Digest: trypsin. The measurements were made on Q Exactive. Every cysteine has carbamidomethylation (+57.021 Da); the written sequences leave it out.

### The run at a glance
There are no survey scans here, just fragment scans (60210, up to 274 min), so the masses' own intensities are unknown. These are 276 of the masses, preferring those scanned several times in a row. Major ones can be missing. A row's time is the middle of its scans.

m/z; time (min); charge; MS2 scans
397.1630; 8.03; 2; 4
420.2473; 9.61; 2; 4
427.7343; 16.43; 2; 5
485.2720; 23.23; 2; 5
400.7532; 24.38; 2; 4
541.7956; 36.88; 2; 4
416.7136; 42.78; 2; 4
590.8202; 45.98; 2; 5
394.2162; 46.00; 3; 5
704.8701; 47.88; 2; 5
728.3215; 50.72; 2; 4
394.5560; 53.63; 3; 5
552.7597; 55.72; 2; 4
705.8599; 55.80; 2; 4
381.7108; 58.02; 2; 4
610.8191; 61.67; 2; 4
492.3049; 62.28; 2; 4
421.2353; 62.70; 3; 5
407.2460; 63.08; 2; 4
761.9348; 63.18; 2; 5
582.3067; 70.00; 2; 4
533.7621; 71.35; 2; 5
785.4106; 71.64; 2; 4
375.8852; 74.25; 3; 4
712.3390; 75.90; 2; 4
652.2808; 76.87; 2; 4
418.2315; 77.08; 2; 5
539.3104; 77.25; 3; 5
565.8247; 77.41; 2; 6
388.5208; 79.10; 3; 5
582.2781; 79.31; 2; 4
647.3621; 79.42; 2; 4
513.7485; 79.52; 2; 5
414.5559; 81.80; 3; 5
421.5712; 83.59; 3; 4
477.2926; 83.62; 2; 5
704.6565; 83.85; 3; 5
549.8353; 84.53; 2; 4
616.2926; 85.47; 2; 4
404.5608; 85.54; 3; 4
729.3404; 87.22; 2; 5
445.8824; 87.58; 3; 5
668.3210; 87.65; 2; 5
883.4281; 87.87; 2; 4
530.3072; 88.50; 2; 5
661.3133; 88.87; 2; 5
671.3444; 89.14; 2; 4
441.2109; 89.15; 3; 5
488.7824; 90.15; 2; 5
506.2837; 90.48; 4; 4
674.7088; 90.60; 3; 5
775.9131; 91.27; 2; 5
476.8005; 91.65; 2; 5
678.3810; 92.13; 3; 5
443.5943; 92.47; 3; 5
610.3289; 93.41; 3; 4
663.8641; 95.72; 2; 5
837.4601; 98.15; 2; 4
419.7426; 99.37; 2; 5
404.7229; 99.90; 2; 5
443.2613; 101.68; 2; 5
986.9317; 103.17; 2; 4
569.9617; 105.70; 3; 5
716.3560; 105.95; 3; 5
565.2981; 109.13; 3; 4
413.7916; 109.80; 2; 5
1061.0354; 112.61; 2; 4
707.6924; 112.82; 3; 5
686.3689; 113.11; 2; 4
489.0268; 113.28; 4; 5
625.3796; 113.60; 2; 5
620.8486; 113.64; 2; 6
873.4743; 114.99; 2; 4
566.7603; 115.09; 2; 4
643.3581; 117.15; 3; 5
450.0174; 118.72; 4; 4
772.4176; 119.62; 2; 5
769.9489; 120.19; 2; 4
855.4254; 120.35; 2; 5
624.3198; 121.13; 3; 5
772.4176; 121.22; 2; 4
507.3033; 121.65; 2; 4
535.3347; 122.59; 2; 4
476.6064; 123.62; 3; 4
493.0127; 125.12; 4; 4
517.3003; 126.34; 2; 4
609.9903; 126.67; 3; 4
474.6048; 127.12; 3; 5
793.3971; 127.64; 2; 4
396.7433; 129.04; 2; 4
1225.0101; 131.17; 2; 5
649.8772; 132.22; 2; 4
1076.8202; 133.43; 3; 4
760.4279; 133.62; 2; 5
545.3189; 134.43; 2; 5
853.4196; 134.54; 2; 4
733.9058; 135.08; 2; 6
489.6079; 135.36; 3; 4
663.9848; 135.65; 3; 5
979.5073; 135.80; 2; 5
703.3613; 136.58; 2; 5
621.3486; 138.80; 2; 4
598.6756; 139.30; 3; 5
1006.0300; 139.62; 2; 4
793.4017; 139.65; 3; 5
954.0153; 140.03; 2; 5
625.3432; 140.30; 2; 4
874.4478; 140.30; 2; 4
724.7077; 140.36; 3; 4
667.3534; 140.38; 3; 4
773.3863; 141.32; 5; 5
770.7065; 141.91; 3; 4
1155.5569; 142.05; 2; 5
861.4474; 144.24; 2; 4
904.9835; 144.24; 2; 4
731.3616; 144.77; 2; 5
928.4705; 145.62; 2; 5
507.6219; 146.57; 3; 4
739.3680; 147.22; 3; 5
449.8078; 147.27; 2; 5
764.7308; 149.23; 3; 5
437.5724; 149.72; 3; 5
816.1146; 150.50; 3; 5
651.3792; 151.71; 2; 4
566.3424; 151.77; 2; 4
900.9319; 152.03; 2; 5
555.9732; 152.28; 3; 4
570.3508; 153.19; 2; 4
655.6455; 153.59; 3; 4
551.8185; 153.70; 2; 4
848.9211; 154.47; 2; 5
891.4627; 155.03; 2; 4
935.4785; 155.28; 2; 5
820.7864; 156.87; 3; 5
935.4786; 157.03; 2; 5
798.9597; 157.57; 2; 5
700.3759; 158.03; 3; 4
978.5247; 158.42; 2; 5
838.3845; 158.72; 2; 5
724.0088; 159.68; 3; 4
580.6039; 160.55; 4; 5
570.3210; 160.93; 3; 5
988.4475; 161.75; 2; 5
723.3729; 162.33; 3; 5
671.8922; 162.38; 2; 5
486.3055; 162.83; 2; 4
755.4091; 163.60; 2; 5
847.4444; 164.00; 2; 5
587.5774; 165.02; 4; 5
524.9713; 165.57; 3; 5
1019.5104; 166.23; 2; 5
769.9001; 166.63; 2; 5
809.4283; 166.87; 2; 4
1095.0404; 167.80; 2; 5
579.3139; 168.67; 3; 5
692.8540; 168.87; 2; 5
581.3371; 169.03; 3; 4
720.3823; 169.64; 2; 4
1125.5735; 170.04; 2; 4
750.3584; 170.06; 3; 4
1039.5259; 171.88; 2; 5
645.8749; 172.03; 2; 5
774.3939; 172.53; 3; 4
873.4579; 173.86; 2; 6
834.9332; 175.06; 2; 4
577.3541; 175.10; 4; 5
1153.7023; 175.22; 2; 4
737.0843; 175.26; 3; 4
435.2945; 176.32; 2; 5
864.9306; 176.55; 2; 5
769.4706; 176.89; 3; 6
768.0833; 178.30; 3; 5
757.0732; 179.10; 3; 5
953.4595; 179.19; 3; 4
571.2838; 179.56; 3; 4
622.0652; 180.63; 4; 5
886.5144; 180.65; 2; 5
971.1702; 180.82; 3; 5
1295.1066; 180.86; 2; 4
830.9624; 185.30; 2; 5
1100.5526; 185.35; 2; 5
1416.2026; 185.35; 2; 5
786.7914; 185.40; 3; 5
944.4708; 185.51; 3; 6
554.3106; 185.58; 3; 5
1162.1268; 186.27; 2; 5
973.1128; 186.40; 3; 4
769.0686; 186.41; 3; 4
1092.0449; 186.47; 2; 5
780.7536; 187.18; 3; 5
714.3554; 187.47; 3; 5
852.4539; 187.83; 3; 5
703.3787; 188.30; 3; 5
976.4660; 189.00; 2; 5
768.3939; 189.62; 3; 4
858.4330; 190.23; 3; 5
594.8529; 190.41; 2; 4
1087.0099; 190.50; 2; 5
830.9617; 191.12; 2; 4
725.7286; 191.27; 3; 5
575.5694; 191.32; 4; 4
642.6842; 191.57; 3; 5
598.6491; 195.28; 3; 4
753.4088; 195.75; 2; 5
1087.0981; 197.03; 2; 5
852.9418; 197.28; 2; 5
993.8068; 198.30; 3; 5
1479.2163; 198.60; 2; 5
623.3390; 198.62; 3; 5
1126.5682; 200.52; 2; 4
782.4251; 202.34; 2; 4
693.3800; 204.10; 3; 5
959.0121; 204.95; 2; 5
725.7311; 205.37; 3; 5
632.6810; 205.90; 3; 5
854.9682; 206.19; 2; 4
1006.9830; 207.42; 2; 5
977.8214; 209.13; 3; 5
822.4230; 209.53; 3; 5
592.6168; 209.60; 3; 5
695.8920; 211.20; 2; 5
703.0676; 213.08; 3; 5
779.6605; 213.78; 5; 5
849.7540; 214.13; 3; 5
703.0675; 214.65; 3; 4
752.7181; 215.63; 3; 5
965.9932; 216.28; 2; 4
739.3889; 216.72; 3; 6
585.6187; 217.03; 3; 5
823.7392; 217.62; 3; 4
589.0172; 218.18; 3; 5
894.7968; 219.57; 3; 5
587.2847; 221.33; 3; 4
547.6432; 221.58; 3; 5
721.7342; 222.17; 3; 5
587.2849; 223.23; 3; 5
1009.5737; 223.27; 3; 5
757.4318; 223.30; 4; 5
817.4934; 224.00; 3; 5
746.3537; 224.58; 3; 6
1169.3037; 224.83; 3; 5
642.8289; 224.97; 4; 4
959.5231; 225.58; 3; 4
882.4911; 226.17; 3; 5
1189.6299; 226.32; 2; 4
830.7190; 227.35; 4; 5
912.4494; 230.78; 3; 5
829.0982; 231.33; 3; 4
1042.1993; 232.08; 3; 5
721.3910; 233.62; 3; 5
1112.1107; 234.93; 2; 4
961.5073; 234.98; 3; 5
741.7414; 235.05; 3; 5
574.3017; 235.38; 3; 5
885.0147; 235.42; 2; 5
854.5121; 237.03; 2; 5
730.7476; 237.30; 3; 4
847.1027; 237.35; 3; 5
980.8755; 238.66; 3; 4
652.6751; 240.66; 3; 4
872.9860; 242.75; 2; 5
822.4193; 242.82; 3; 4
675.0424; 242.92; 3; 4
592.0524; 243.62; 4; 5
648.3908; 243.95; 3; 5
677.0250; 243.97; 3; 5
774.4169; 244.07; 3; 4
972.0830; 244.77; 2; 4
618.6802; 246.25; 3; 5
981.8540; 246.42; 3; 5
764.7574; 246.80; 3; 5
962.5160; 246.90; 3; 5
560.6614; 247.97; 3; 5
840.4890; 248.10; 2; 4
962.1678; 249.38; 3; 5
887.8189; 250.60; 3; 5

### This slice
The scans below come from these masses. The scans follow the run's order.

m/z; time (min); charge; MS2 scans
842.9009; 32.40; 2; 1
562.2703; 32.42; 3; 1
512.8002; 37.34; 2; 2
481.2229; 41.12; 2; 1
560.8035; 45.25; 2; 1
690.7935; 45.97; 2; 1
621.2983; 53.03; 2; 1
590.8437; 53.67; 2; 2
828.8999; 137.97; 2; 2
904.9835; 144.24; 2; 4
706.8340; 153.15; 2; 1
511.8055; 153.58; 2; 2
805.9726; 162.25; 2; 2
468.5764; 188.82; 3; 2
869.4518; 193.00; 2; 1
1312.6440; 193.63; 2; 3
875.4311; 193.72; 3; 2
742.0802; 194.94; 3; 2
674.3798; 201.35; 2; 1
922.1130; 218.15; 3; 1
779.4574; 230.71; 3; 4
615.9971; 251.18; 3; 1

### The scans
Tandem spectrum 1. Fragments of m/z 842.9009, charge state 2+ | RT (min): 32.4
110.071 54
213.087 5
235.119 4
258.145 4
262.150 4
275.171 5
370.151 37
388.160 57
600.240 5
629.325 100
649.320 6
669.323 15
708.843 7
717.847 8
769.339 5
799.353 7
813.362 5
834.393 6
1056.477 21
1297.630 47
Annotation:
mz,ion
275.171,y(2)
629.325,y(6)
1297.630,y(12)
649.320,y(12)++
717.847,y(13)++
388.160,b(3)
600.240,b(5)
1056.477,b(9)
258.145,y(2)-NH3
708.843,y(13)-H2O++
370.151,b(3)-H2O
834.393,parent-NH3++
213.087,int. PD
235.119,int. HP
669.323,int. PDVNKD
110.071,Imm-H
First choice: SYHPDVNKDPGAEQK
How sure: probable, 90%
Alternative assignments: -

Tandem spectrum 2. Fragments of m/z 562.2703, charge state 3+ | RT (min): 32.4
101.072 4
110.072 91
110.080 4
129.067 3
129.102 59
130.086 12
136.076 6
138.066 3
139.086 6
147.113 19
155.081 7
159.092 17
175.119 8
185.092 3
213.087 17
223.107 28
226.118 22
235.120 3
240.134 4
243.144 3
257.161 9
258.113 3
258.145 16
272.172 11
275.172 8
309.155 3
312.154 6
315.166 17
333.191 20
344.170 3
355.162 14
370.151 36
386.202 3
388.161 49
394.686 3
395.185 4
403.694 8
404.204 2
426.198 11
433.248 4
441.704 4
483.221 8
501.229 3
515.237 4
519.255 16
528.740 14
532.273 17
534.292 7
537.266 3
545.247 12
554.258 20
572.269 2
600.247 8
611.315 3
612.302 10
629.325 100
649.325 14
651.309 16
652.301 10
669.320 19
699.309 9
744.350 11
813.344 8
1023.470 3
Same neutral mass as scan 1, in a different charge state and at about the same time. Shared peaks include scan 1's b(3), b(5), y(2), y(6) and y(12)++.
Annotation:
mz,ion
147.113,y(1)
275.172,y(2)
532.273,y(5)
629.325,y(6)
315.166,y(6)++
744.350,y(7)
649.325,y(12)++
388.161,b(3)
600.247,b(5)
699.309,b(6)
813.344,b(7)
528.740,b(9)++
129.102,y(1)-H2O
130.086,y(1)-NH3
257.161,y(2)-H2O
258.145,y(2)-NH3
386.202,y(3)-H2O
611.315,y(6)-H2O
612.302,y(6)-NH3
370.151,b(3)-H2O
223.107,a(2)
129.067,int. GA
155.081,int. PG
185.092,int. PD-CO
213.087,int. PD
226.118,int. PGA
235.120,int. HP
243.144,int. NK
312.154,int. PDV
355.162,int. PGAE
426.198,int. PDVN
483.221,int. PGAEQ
669.320,int. PDVNKD
101.072,Imm-Q
110.072,Imm-H
136.076,Imm-Y
First choice: SYHPDVNKDPGAEQK
How sure: confident, 99%
Alternative assignments: -

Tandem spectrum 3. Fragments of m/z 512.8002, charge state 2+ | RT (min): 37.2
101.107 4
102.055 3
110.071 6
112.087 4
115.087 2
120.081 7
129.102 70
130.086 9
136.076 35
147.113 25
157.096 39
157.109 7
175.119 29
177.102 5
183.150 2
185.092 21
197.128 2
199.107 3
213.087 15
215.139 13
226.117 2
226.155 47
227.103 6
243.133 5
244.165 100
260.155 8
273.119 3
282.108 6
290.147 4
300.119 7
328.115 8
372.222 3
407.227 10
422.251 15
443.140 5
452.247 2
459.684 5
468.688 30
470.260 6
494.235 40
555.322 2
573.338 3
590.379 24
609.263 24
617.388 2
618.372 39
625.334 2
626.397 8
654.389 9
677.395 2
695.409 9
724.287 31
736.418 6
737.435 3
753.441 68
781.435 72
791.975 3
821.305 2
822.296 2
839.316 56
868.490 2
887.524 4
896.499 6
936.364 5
Annotation:
mz,ion
147.113,y(1)
244.165,y(2)
407.227,y(3)
868.490,y(8)
422.251,b(4)
260.155,b(5)++
618.372,b(6)
781.435,b(7)
129.102,y(1)-H2O
130.086,y(1)-NH3
226.155,y(2)-H2O
590.379,a(6)
753.441,a(7)
625.334,int. PPAPVY
101.107,Imm-K
112.087,Imm-R-NH3
136.076,Imm-Y
First choice: RPPAPVYPK
How sure: confident, 99%
Alternative assignments: -

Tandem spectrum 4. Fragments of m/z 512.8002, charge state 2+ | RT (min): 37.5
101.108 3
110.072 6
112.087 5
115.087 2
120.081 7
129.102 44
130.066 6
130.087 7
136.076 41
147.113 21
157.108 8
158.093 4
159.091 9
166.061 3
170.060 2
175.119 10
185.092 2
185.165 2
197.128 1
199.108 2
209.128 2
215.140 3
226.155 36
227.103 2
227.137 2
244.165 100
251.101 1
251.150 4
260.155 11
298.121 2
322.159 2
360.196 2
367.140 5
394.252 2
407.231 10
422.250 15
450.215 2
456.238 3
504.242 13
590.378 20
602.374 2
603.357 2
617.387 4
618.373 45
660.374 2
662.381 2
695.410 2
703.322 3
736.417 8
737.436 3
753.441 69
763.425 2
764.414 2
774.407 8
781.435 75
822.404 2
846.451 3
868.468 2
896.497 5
Same precursor as scan 3 and at about the same time. The peaks in common include scan 3's b(4), b(5)++, b(6), b(7), y(1), y(2) and y(3).
Annotation:
mz,ion
147.113,y(1)
244.165,y(2)
407.231,y(3)
603.357,y(5)
422.250,b(4)
260.155,b(5)++
618.373,b(6)
781.435,b(7)
129.102,y(1)-H2O
130.087,y(1)-NH3
226.155,y(2)-H2O
227.137,y(2)-NH3
251.150,b(5)-H2O++
763.425,b(7)-H2O
764.414,b(7)-NH3
590.378,a(6)
753.441,a(7)
197.128,int. PV
101.108,Imm-K
112.087,Imm-R-NH3
136.076,Imm-Y
First choice: RPPAPVYPK
How sure: confident, 99%
Alternative assignments: -

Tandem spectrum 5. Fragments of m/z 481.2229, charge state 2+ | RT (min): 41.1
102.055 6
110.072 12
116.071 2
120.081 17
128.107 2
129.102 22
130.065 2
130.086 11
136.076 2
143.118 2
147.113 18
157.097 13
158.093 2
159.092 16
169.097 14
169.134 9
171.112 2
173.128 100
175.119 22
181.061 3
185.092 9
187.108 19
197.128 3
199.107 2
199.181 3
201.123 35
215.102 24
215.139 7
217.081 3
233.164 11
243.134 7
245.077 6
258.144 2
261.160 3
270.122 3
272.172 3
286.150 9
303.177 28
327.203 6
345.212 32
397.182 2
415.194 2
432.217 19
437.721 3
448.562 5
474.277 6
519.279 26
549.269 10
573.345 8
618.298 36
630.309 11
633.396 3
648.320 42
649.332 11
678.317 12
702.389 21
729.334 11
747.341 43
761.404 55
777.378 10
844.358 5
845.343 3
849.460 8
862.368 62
Annotation:
mz,ion
175.119,y(1)
303.177,y(2)
432.217,y(3)
618.298,y(4)
747.341,y(5)
862.368,y(6)
215.102,b(2)
158.093,y(1)-NH3
286.150,y(2)-NH3
415.194,y(3)-NH3
729.334,y(5)-H2O
844.358,y(6)-H2O
845.343,y(6)-NH3
187.108,a(2)
102.055,Imm-E
159.092,Imm-W
First choice: VDEWEQR
How sure: confident, 99%
Alternative assignments: -

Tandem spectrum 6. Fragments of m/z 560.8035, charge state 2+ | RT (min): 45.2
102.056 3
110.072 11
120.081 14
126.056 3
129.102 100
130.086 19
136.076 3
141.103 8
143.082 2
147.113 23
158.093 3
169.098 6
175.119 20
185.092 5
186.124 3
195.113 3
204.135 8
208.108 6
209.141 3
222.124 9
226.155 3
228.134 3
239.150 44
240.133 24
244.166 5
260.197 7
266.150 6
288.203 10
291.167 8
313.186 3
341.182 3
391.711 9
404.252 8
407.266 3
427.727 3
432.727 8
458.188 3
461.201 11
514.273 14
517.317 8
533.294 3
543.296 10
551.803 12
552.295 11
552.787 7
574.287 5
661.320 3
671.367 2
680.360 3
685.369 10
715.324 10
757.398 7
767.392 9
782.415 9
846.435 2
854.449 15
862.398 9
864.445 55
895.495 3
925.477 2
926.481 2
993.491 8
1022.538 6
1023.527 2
Annotation:
mz,ion
147.113,y(1)
204.135,y(2)
291.167,y(3)
404.252,y(4)
533.294,y(5)
680.360,y(6)
767.392,y(7)
864.445,y(8)
432.727,y(8)++
129.102,y(1)-H2O
130.086,y(1)-NH3
186.124,y(2)-H2O
846.435,y(8)-H2O
239.150,b(2)-H2O
240.133,b(2)-NH3
551.803,parent-H2O++
552.295,parent-NH3++
313.186,int. KPS
461.201,int. PSFE
574.287,int. PSFEL
661.320,int. PSFELS
102.056,Imm-E
120.081,Imm-F
First choice: QKPSFELSGK
How sure: confident, 99%
Alternative assignments: -

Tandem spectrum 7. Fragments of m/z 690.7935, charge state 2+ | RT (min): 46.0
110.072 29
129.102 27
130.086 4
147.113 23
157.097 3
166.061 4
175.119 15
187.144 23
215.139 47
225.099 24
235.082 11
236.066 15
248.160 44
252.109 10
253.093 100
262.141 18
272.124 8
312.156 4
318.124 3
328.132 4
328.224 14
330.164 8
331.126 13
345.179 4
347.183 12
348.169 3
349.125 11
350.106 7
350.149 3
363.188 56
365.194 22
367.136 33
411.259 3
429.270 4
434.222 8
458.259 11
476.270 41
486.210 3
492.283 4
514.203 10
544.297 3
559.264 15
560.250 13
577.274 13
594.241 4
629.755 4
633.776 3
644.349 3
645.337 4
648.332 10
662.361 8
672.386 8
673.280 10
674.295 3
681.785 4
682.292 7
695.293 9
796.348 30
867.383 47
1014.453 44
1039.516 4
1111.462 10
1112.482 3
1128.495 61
Annotation:
mz,ion
175.119,y(1)
434.222,y(3)
594.241,y(4)
695.293,y(5)
796.348,y(6)
867.383,y(7)
1014.453,y(8)
1128.495,y(9)
253.093,b(2)
367.136,b(3)
514.203,b(4)
318.124,y(2)-NH3
1111.462,y(9)-NH3
235.082,b(2)-H2O
349.125,b(3)-H2O
350.106,b(3)-NH3
225.099,a(2)
486.210,a(4)
681.785,parent-H2O++
252.109,int. HN
110.072,Imm-H
First choice: DHNFATTCVCR
How sure: confident, 99%
Alternative assignments: -

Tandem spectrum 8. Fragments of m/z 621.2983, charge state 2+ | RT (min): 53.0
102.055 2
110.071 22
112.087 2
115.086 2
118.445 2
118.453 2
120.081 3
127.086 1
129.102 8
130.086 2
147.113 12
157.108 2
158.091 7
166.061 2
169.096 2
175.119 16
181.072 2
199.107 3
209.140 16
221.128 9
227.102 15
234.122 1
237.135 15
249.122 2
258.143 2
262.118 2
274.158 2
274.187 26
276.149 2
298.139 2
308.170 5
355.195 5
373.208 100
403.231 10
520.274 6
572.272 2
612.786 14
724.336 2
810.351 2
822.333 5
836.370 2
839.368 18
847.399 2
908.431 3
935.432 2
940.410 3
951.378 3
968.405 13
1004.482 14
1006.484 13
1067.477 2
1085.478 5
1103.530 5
Annotation:
mz,ion
175.119,y(1)
274.187,y(2)
403.231,y(3)
810.351,y(6)
1085.478,y(8)
724.336,b(5)
839.368,b(6)
968.405,b(7)
1067.477,b(8)
157.108,y(1)-H2O
158.091,y(1)-NH3
822.333,b(6)-NH3
951.378,b(7)-NH3
940.410,a(7)
612.786,parent-NH3++
102.055,Imm-E
112.087,Imm-R-NH3
120.081,Imm-F
First choice: RFQYEDEVR
How sure: confident, 99%
Alternative assignments: -

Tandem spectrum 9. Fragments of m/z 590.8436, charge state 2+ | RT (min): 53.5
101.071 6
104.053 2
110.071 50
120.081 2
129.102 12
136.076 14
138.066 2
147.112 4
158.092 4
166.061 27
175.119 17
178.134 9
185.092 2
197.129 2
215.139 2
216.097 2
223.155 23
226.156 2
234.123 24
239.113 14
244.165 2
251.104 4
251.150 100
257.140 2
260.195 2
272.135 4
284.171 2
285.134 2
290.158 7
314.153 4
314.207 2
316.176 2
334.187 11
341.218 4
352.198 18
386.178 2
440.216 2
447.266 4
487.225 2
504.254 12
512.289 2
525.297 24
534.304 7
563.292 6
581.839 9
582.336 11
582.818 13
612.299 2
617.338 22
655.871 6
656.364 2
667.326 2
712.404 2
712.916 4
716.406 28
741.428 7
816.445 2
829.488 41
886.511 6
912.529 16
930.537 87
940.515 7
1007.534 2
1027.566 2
Annotation:
mz,ion
175.119,y(1)
504.254,y(4)
617.338,y(5)
716.406,y(6)
829.488,y(7)
930.537,y(8)
534.304,y(9)++
251.150,b(2)
352.198,b(3)
158.092,y(1)-NH3
272.135,y(2)-NH3
386.178,y(3)-NH3
487.225,y(4)-NH3
912.529,y(8)-H2O
525.297,y(9)-H2O++
334.187,b(3)-H2O
447.266,b(4)-H2O
223.155,a(2)
581.839,parent-H2O++
582.336,parent-NH3++
197.129,int. TL-H2O
215.139,int. TL
216.097,int. TN
239.113,int. HT
314.207,int. TLV
110.071,Imm-H
First choice: LHTLVLTNNR
How sure: confident, 99%
Alternative assignments: -

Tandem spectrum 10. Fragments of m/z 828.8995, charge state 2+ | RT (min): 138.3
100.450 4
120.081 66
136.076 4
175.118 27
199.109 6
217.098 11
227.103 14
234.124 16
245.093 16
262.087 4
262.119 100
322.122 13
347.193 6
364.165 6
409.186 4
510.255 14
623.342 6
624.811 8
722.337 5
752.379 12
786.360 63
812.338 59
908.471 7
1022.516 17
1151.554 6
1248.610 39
Annotation:
mz,ion
347.193,y(3)
510.255,y(4)
623.342,y(5)
752.379,y(6)
908.471,y(8)
1022.516,y(9)
1151.554,y(10)
1248.610,y(11)
624.811,y(11)++
262.119,b(2)
409.186,b(3)
245.093,b(2)-NH3
234.124,a(2)
199.109,int. PE-CO
227.103,int. PE
120.081,Imm-F
136.076,Imm-Y
First choice: FNFPENGVELYAEK
How sure: confident, 99%
Alternative assignments: -

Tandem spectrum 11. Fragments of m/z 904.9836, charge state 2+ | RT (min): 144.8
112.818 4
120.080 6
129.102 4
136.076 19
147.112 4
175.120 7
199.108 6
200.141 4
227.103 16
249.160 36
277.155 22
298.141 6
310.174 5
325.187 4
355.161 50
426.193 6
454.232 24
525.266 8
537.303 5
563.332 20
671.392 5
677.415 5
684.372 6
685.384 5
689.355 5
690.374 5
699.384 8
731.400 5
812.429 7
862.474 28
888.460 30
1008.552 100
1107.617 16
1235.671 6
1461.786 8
Annotation:
mz,ion
147.112,y(1)
310.174,y(2)
537.303,y(5)
684.372,y(6)
812.429,y(7)
1008.552,y(9)
1107.617,y(10)
1235.671,y(11)
1461.786,y(13)
731.400,y(13)++
277.155,b(2)
129.102,y(1)-H2O
249.160,a(2)
199.108,int. PE-CO
227.103,int. PE
298.141,int. APE
325.187,int. QVP
355.161,int. PEQ
454.232,int. PEQV
120.080,Imm-F
136.076,Imm-Y
First choice: YIAPEQVPVQFGGLYK
How sure: confident, 99%
Alternative assignments: -

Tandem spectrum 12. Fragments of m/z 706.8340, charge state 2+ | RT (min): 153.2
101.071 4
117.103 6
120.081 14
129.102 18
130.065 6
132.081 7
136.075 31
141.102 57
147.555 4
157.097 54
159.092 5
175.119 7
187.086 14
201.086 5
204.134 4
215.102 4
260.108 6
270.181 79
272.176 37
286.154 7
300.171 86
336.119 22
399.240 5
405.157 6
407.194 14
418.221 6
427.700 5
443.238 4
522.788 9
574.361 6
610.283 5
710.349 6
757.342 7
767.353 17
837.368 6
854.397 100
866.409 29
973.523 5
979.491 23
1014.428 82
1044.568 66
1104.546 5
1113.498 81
Annotation:
mz,ion
175.119,y(1)
610.283,y(4)
757.342,y(5)
854.397,y(6)
427.700,y(6)++
1014.428,y(7)
1113.498,y(8)
300.171,b(2)
399.240,b(3)
286.154,y(2)-NH3
837.368,y(6)-NH3
272.176,a(2)
260.108,int. VC
405.157,int. CPF
101.071,Imm-Q
120.081,Imm-F
159.092,Imm-W
First choice: IWVCPFCFQR
How sure: confident, 99%
Alternative assignments: -

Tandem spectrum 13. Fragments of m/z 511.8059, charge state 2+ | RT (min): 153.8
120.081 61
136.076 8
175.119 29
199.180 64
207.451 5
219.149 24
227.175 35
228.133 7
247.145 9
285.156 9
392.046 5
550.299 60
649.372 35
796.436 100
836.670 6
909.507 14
Annotation:
mz,ion
175.119,y(1)
550.299,y(4)
649.372,y(5)
796.436,y(6)
227.175,b(2)
199.180,a(2)
219.149,int. FV-CO
247.145,int. FV
120.081,Imm-F
First choice: LLFVFVER
How sure: confident, 99%
Alternative assignments: -

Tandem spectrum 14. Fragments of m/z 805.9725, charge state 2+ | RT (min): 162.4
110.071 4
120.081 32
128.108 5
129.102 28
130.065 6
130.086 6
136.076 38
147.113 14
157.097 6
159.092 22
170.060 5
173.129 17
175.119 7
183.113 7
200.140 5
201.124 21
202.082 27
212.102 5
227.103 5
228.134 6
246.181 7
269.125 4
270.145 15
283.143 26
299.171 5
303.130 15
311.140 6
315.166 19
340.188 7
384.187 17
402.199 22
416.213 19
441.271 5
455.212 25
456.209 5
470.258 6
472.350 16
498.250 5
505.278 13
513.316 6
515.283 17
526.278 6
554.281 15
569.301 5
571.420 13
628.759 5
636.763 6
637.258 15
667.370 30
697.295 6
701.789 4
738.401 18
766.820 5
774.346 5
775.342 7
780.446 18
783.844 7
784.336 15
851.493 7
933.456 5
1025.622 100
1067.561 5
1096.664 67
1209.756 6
Annotation:
mz,ion
147.113,y(1)
246.181,y(2)
472.350,y(4)
571.420,y(5)
1025.622,y(9)
513.316,y(9)++
1096.664,y(10)
1209.756,y(11)
201.124,b(2)
402.199,b(4)
515.283,b(5)
129.102,y(1)-H2O
130.086,y(1)-NH3
183.113,b(2)-H2O
270.145,b(3)-H2O
384.187,b(4)-H2O
173.129,a(2)
200.140,int. NI-CO
202.082,int. SN
227.103,int. PE
228.134,int. NI
299.171,int. NIA
303.130,int. TSN
315.166,int. SNI
340.188,int. PEL
416.213,int. TSNI
441.271,int. LDVL
455.212,int. PELD
554.281,int. PELDV
667.370,int. PELDVL
First choice: VTSNIAPELDVLIVK
How sure: confident, 99%
Alternative assignments: -

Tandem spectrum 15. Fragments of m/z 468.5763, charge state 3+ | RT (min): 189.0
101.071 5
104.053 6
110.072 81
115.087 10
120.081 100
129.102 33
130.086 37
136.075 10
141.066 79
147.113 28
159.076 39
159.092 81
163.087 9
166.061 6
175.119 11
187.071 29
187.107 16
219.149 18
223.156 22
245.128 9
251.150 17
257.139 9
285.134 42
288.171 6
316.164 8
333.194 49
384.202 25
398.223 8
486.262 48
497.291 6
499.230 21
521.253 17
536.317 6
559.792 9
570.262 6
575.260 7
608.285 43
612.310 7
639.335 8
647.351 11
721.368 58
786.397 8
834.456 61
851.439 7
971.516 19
Annotation:
mz,ion
147.113,y(1)
333.194,y(2)
521.253,y(4)
608.285,y(5)
721.368,y(6)
834.456,y(7)
971.516,y(8)
486.262,y(8)++
559.792,y(9)++
187.071,b(2)
570.262,b(5)
129.102,y(1)-H2O
130.086,y(1)-NH3
316.164,y(2)-NH3
159.076,a(2)
223.156,int. HI-CO
251.150,int. HI
257.139,int. FH-CO
285.134,int. FH
384.202,int. VFH
499.230,int. DVFH
104.053,Imm-M
110.072,Imm-H
120.081,Imm-F
159.092,Imm-W
First choice: ADVFHILSGMWK
How sure: confident, 99%
Alternative assignments: -

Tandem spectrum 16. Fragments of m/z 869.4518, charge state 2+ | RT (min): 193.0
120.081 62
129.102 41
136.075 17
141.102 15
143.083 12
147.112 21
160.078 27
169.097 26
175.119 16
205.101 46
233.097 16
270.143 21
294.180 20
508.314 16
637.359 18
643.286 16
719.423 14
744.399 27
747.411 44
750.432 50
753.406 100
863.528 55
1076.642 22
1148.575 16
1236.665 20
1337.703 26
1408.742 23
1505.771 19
Annotation:
mz,ion
147.112,y(1)
294.180,y(2)
508.314,y(4)
637.359,y(5)
750.432,y(6)
863.528,y(7)
1076.642,y(9)
1236.665,y(10)
1337.703,y(11)
1408.742,y(12)
753.406,y(13)++
233.097,b(2)
129.102,y(1)-H2O
744.399,y(13)-H2O++
205.101,a(2)
141.102,int. PA-CO
169.097,int. PA
270.143,int. TPA
643.286,int. PATCNV
120.081,Imm-F
First choice: MTPATCNVLLETLFK
How sure: confident, 99%
Alternative assignments: -

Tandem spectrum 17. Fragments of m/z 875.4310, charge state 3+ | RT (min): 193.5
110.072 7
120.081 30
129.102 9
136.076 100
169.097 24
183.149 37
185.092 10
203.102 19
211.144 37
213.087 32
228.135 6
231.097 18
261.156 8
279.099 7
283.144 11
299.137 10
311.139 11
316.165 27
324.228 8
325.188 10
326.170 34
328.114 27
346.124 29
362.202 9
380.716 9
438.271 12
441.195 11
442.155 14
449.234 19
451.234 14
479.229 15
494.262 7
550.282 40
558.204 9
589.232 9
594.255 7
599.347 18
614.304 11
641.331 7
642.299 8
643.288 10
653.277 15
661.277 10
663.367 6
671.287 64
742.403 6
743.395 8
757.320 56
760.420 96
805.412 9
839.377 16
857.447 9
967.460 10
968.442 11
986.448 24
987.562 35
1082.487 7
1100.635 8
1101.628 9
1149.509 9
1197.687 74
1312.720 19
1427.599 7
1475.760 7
Annotation:
mz,ion
261.156,y(2)
362.202,y(3)
449.234,y(4)
550.282,y(5)
663.367,y(6)
760.420,y(7)
380.716,y(7)++
1100.635,y(10)
1197.687,y(11)
599.347,y(11)++
1312.720,y(12)
1475.760,y(13)
231.097,b(2)
346.124,b(3)
558.204,b(5)
671.287,b(6)
839.377,b(8)
986.448,b(9)
1149.509,b(10)
1427.599,b(12)
129.102,y(1)-H2O
742.403,y(7)-H2O
743.395,y(7)-NH3
213.087,b(2)-H2O
328.114,b(3)-H2O
653.277,b(6)-H2O
968.442,b(9)-H2O
203.102,a(2)
643.288,a(6)
169.097,int. PA
183.149,int. LP-CO
211.144,int. LP
228.135,int. IN
279.099,int. YD
283.144,int. FY-CO
311.139,int. FY
316.165,int. PAF
324.228,int. PLI
325.188,int. INP
326.170,int. PDL
438.271,int. PLIN
441.195,int. DPDL
479.229,int. PAFY
494.262,int. PDLPA
589.232,int. FYYD
641.331,int. PDLPAF
757.320,int. PAFYYD
120.081,Imm-F
136.076,Imm-Y
First choice: TEDPDLPAFYYDPLINPITSTNK
How sure: confident, 99%
Alternative assignments: -

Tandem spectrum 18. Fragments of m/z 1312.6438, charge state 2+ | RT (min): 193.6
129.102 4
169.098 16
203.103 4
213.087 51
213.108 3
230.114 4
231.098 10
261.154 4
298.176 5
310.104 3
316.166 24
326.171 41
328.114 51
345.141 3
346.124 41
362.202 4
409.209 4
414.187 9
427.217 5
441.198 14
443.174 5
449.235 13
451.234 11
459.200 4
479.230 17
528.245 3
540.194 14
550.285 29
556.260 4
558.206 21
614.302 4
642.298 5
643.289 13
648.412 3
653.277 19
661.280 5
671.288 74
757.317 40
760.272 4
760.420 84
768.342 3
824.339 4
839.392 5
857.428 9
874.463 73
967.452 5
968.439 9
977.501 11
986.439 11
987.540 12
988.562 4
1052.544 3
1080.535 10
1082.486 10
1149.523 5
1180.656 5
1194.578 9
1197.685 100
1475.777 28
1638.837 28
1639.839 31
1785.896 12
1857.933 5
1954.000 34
The same neutral mass as scan 17, in a different charge state and at about the same time. The peaks in common include that scan's b(10), y(2), y(3), y(4), y(5), y(7), y(11) and y(13).
Annotation:
mz,ion
261.154,y(2)
362.202,y(3)
449.235,y(4)
550.285,y(5)
760.420,y(7)
874.463,y(8)
987.540,y(9)
1197.685,y(11)
1475.777,y(13)
1638.837,y(14)
1785.896,y(15)
1954.000,y(17)
977.501,y(17)++
231.098,b(2)
346.124,b(3)
443.174,b(4)
558.206,b(5)
671.288,b(6)
768.342,b(7)
986.439,b(9)
1149.523,b(10)
129.102,y(1)-H2O
857.428,y(8)-NH3
1180.656,y(11)-NH3
213.087,b(2)-H2O
328.114,b(3)-H2O
540.194,b(5)-H2O
653.277,b(6)-H2O
968.439,b(9)-H2O
203.103,a(2)
643.289,a(6)
169.098,int. PA
316.166,int. PAF
326.171,int. PDL
441.198,int. DPDL
479.230,int. PAFY
648.412,int. PLINPI
757.317,int. PAFYYD
1639.839,y(14) iso1
First choice: TEDPDLPAFYYDPLINPITSTNK
How sure: confident, 99%
Alternative assignments: -

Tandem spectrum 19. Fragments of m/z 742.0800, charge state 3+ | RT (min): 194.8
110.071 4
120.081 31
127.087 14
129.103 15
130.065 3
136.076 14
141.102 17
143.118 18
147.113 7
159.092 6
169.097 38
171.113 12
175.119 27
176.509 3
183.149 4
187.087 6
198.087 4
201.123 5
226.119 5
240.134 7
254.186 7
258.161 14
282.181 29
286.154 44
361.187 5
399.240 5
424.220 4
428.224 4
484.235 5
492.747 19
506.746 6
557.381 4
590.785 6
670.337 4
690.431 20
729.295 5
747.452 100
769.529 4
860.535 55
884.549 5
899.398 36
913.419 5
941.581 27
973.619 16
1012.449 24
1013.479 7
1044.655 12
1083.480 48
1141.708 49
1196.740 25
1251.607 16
Annotation:
mz,ion
175.119,y(1)
690.431,y(6)
747.452,y(7)
860.535,y(8)
973.619,y(9)
1044.655,y(10)
1141.708,y(11)
171.113,b(2)
670.337,b(7)
899.398,b(9)
506.746,b(10)++
590.785,b(12)++
1251.607,b(13)
240.134,b(3)-H2O
143.118,a(2)
141.102,int. AP-CO
169.097,int. AP
282.181,int. IAP
361.187,int. GGFV
110.071,Imm-H
120.081,Imm-F
First choice: AVSGFHADNIAPAILGGFVLVR
How sure: confident, 99%
Alternative assignments: -

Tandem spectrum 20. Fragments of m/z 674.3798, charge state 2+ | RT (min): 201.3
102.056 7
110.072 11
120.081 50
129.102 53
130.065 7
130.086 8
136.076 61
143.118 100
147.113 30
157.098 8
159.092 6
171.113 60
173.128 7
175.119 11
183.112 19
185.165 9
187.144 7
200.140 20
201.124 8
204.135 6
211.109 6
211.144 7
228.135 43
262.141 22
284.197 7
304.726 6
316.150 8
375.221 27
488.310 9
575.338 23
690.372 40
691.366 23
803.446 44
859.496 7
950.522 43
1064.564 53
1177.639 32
Annotation:
mz,ion
147.113,y(1)
262.141,y(2)
375.221,y(3)
488.310,y(4)
575.338,y(5)
690.372,y(6)
803.446,y(7)
950.522,y(8)
1064.564,y(9)
1177.639,y(10)
171.113,b(2)
284.197,b(3)
129.102,y(1)-H2O
130.086,y(1)-NH3
143.118,a(2)
173.128,int. SI-CO
183.112,int. SI-H2O
200.140,int. IN-CO
201.124,int. SI
228.135,int. IN
316.150,int. LDS
120.081,Imm-F
First choice: AVINFLDSILDK
How sure: confident, 99%
Alternative assignments: -

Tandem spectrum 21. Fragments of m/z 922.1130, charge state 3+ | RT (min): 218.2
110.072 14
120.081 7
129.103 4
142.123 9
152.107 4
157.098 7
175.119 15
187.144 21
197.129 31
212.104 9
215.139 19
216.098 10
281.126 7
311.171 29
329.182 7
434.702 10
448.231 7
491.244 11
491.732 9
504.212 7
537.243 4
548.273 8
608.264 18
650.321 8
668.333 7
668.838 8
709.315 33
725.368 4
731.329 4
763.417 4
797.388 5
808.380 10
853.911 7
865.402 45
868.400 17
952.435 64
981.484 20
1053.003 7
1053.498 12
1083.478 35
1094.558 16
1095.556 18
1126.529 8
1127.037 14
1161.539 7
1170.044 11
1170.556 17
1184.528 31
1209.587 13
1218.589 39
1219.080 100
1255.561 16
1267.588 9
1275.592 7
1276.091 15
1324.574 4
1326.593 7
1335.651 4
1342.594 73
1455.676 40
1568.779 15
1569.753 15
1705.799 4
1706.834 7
Annotation:
mz,ion
175.119,y(1)
448.231,y(3)
608.264,y(4)
709.315,y(5)
808.380,y(6)
865.402,y(7)
952.435,y(8)
1083.478,y(9)
1184.528,y(10)
1255.561,y(11)
1342.594,y(12)
1455.676,y(13)
1053.003,y(19)++
1126.529,y(20)++
1170.044,y(21)++
1218.589,y(22)++
1275.592,y(23)++
215.139,b(2)
329.182,b(3)
1324.574,y(12)-H2O
1161.539,y(21)-NH3++
197.129,b(2)-H2O
311.171,b(3)-H2O
187.144,a(2)
129.103,int. GV-CO
157.098,int. GV
212.104,int. NP
216.098,int. TN
504.212,int. PSFGD
110.072,Imm-H
120.081,Imm-F
1053.498,y(19)++ iso1
1127.037,y(20)++ iso1
1219.080,y(22)++ iso1
1276.091,y(23)++ iso1
First choice: LTNPSFGDLNHLISATMSGVTCCLR
How sure: confident, 99%
Alternative assignments: -

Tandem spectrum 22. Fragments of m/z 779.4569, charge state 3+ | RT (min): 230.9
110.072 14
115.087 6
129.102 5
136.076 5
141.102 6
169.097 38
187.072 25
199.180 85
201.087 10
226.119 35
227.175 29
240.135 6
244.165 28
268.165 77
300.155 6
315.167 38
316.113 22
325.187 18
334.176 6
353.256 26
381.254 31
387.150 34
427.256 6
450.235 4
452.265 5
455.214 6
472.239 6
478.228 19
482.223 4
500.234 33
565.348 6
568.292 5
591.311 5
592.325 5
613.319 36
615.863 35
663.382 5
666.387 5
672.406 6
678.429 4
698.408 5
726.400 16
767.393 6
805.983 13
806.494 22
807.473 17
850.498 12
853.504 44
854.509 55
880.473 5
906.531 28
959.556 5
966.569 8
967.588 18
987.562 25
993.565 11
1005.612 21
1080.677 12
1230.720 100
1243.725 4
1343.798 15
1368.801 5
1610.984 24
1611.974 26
Annotation:
mz,ion
244.165,y(2)
452.265,y(4)
565.348,y(5)
678.429,y(6)
807.473,y(7)
906.531,y(8)
1005.612,y(9)
1230.720,y(11)
615.863,y(11)++
1343.798,y(12)
672.406,y(12)++
805.983,y(15)++
227.175,b(2)
613.319,b(6)
726.400,b(7)
993.565,b(10)
129.102,y(1)-H2O
199.180,a(2)
698.408,a(7)
268.165,int. PAV
300.155,int. IGE
316.113,int. GEE
325.187,int. PQV
387.150,int. GEEA
427.256,int. ELLA
110.072,Imm-H
First choice: LIGEEAIPAVLPQVVELLAHPK
How sure: confident, 99%
Alternative assignments: -

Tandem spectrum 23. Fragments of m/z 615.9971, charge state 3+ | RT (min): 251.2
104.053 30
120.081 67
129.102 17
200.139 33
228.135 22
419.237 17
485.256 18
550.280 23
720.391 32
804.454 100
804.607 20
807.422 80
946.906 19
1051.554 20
Annotation:
mz,ion
419.237,y(3)
550.280,y(4)
720.391,y(6)
807.422,y(7)
1051.554,y(9)
228.135,b(2)
200.139,a(2)
104.053,Imm-M
First choice: NLANPTALMLSAVMMLR
How sure: probable, 90%
Alternative assignments: -

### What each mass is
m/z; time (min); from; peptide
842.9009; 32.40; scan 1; SYHPDVNKDPGAEQK
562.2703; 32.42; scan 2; SYHPDVNKDPGAEQK
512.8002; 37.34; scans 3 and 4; RPPAPVYPK
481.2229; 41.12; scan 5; VDEWEQR
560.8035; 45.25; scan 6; QKPSFELSGK
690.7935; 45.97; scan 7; DHNFATTCVCR
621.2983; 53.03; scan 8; RFQYEDEVR
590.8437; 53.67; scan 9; LHTLVLTNNR
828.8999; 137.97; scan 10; FNFPENGVELYAEK
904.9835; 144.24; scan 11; YIAPEQVPVQFGGLYK
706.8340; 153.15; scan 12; IWVCPFCFQR
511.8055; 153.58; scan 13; LLFVFVER
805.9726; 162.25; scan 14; VTSNIAPELDVLIVK
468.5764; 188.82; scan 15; ADVFHILSGMWK
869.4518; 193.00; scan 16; MTPATCNVLLETLFK
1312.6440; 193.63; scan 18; TEDPDLPAFYYDPLINPITSTNK
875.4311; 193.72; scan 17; TEDPDLPAFYYDPLINPITSTNK
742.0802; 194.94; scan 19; AVSGFHADNIAPAILGGFVLVR
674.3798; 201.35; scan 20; AVINFLDSILDK
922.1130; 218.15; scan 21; LTNPSFGDLNHLISATMSGVTCCLR
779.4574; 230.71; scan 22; LIGEEAIPAVLPQVVELLAHPK
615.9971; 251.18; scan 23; NLANPTALMLSAVMMLR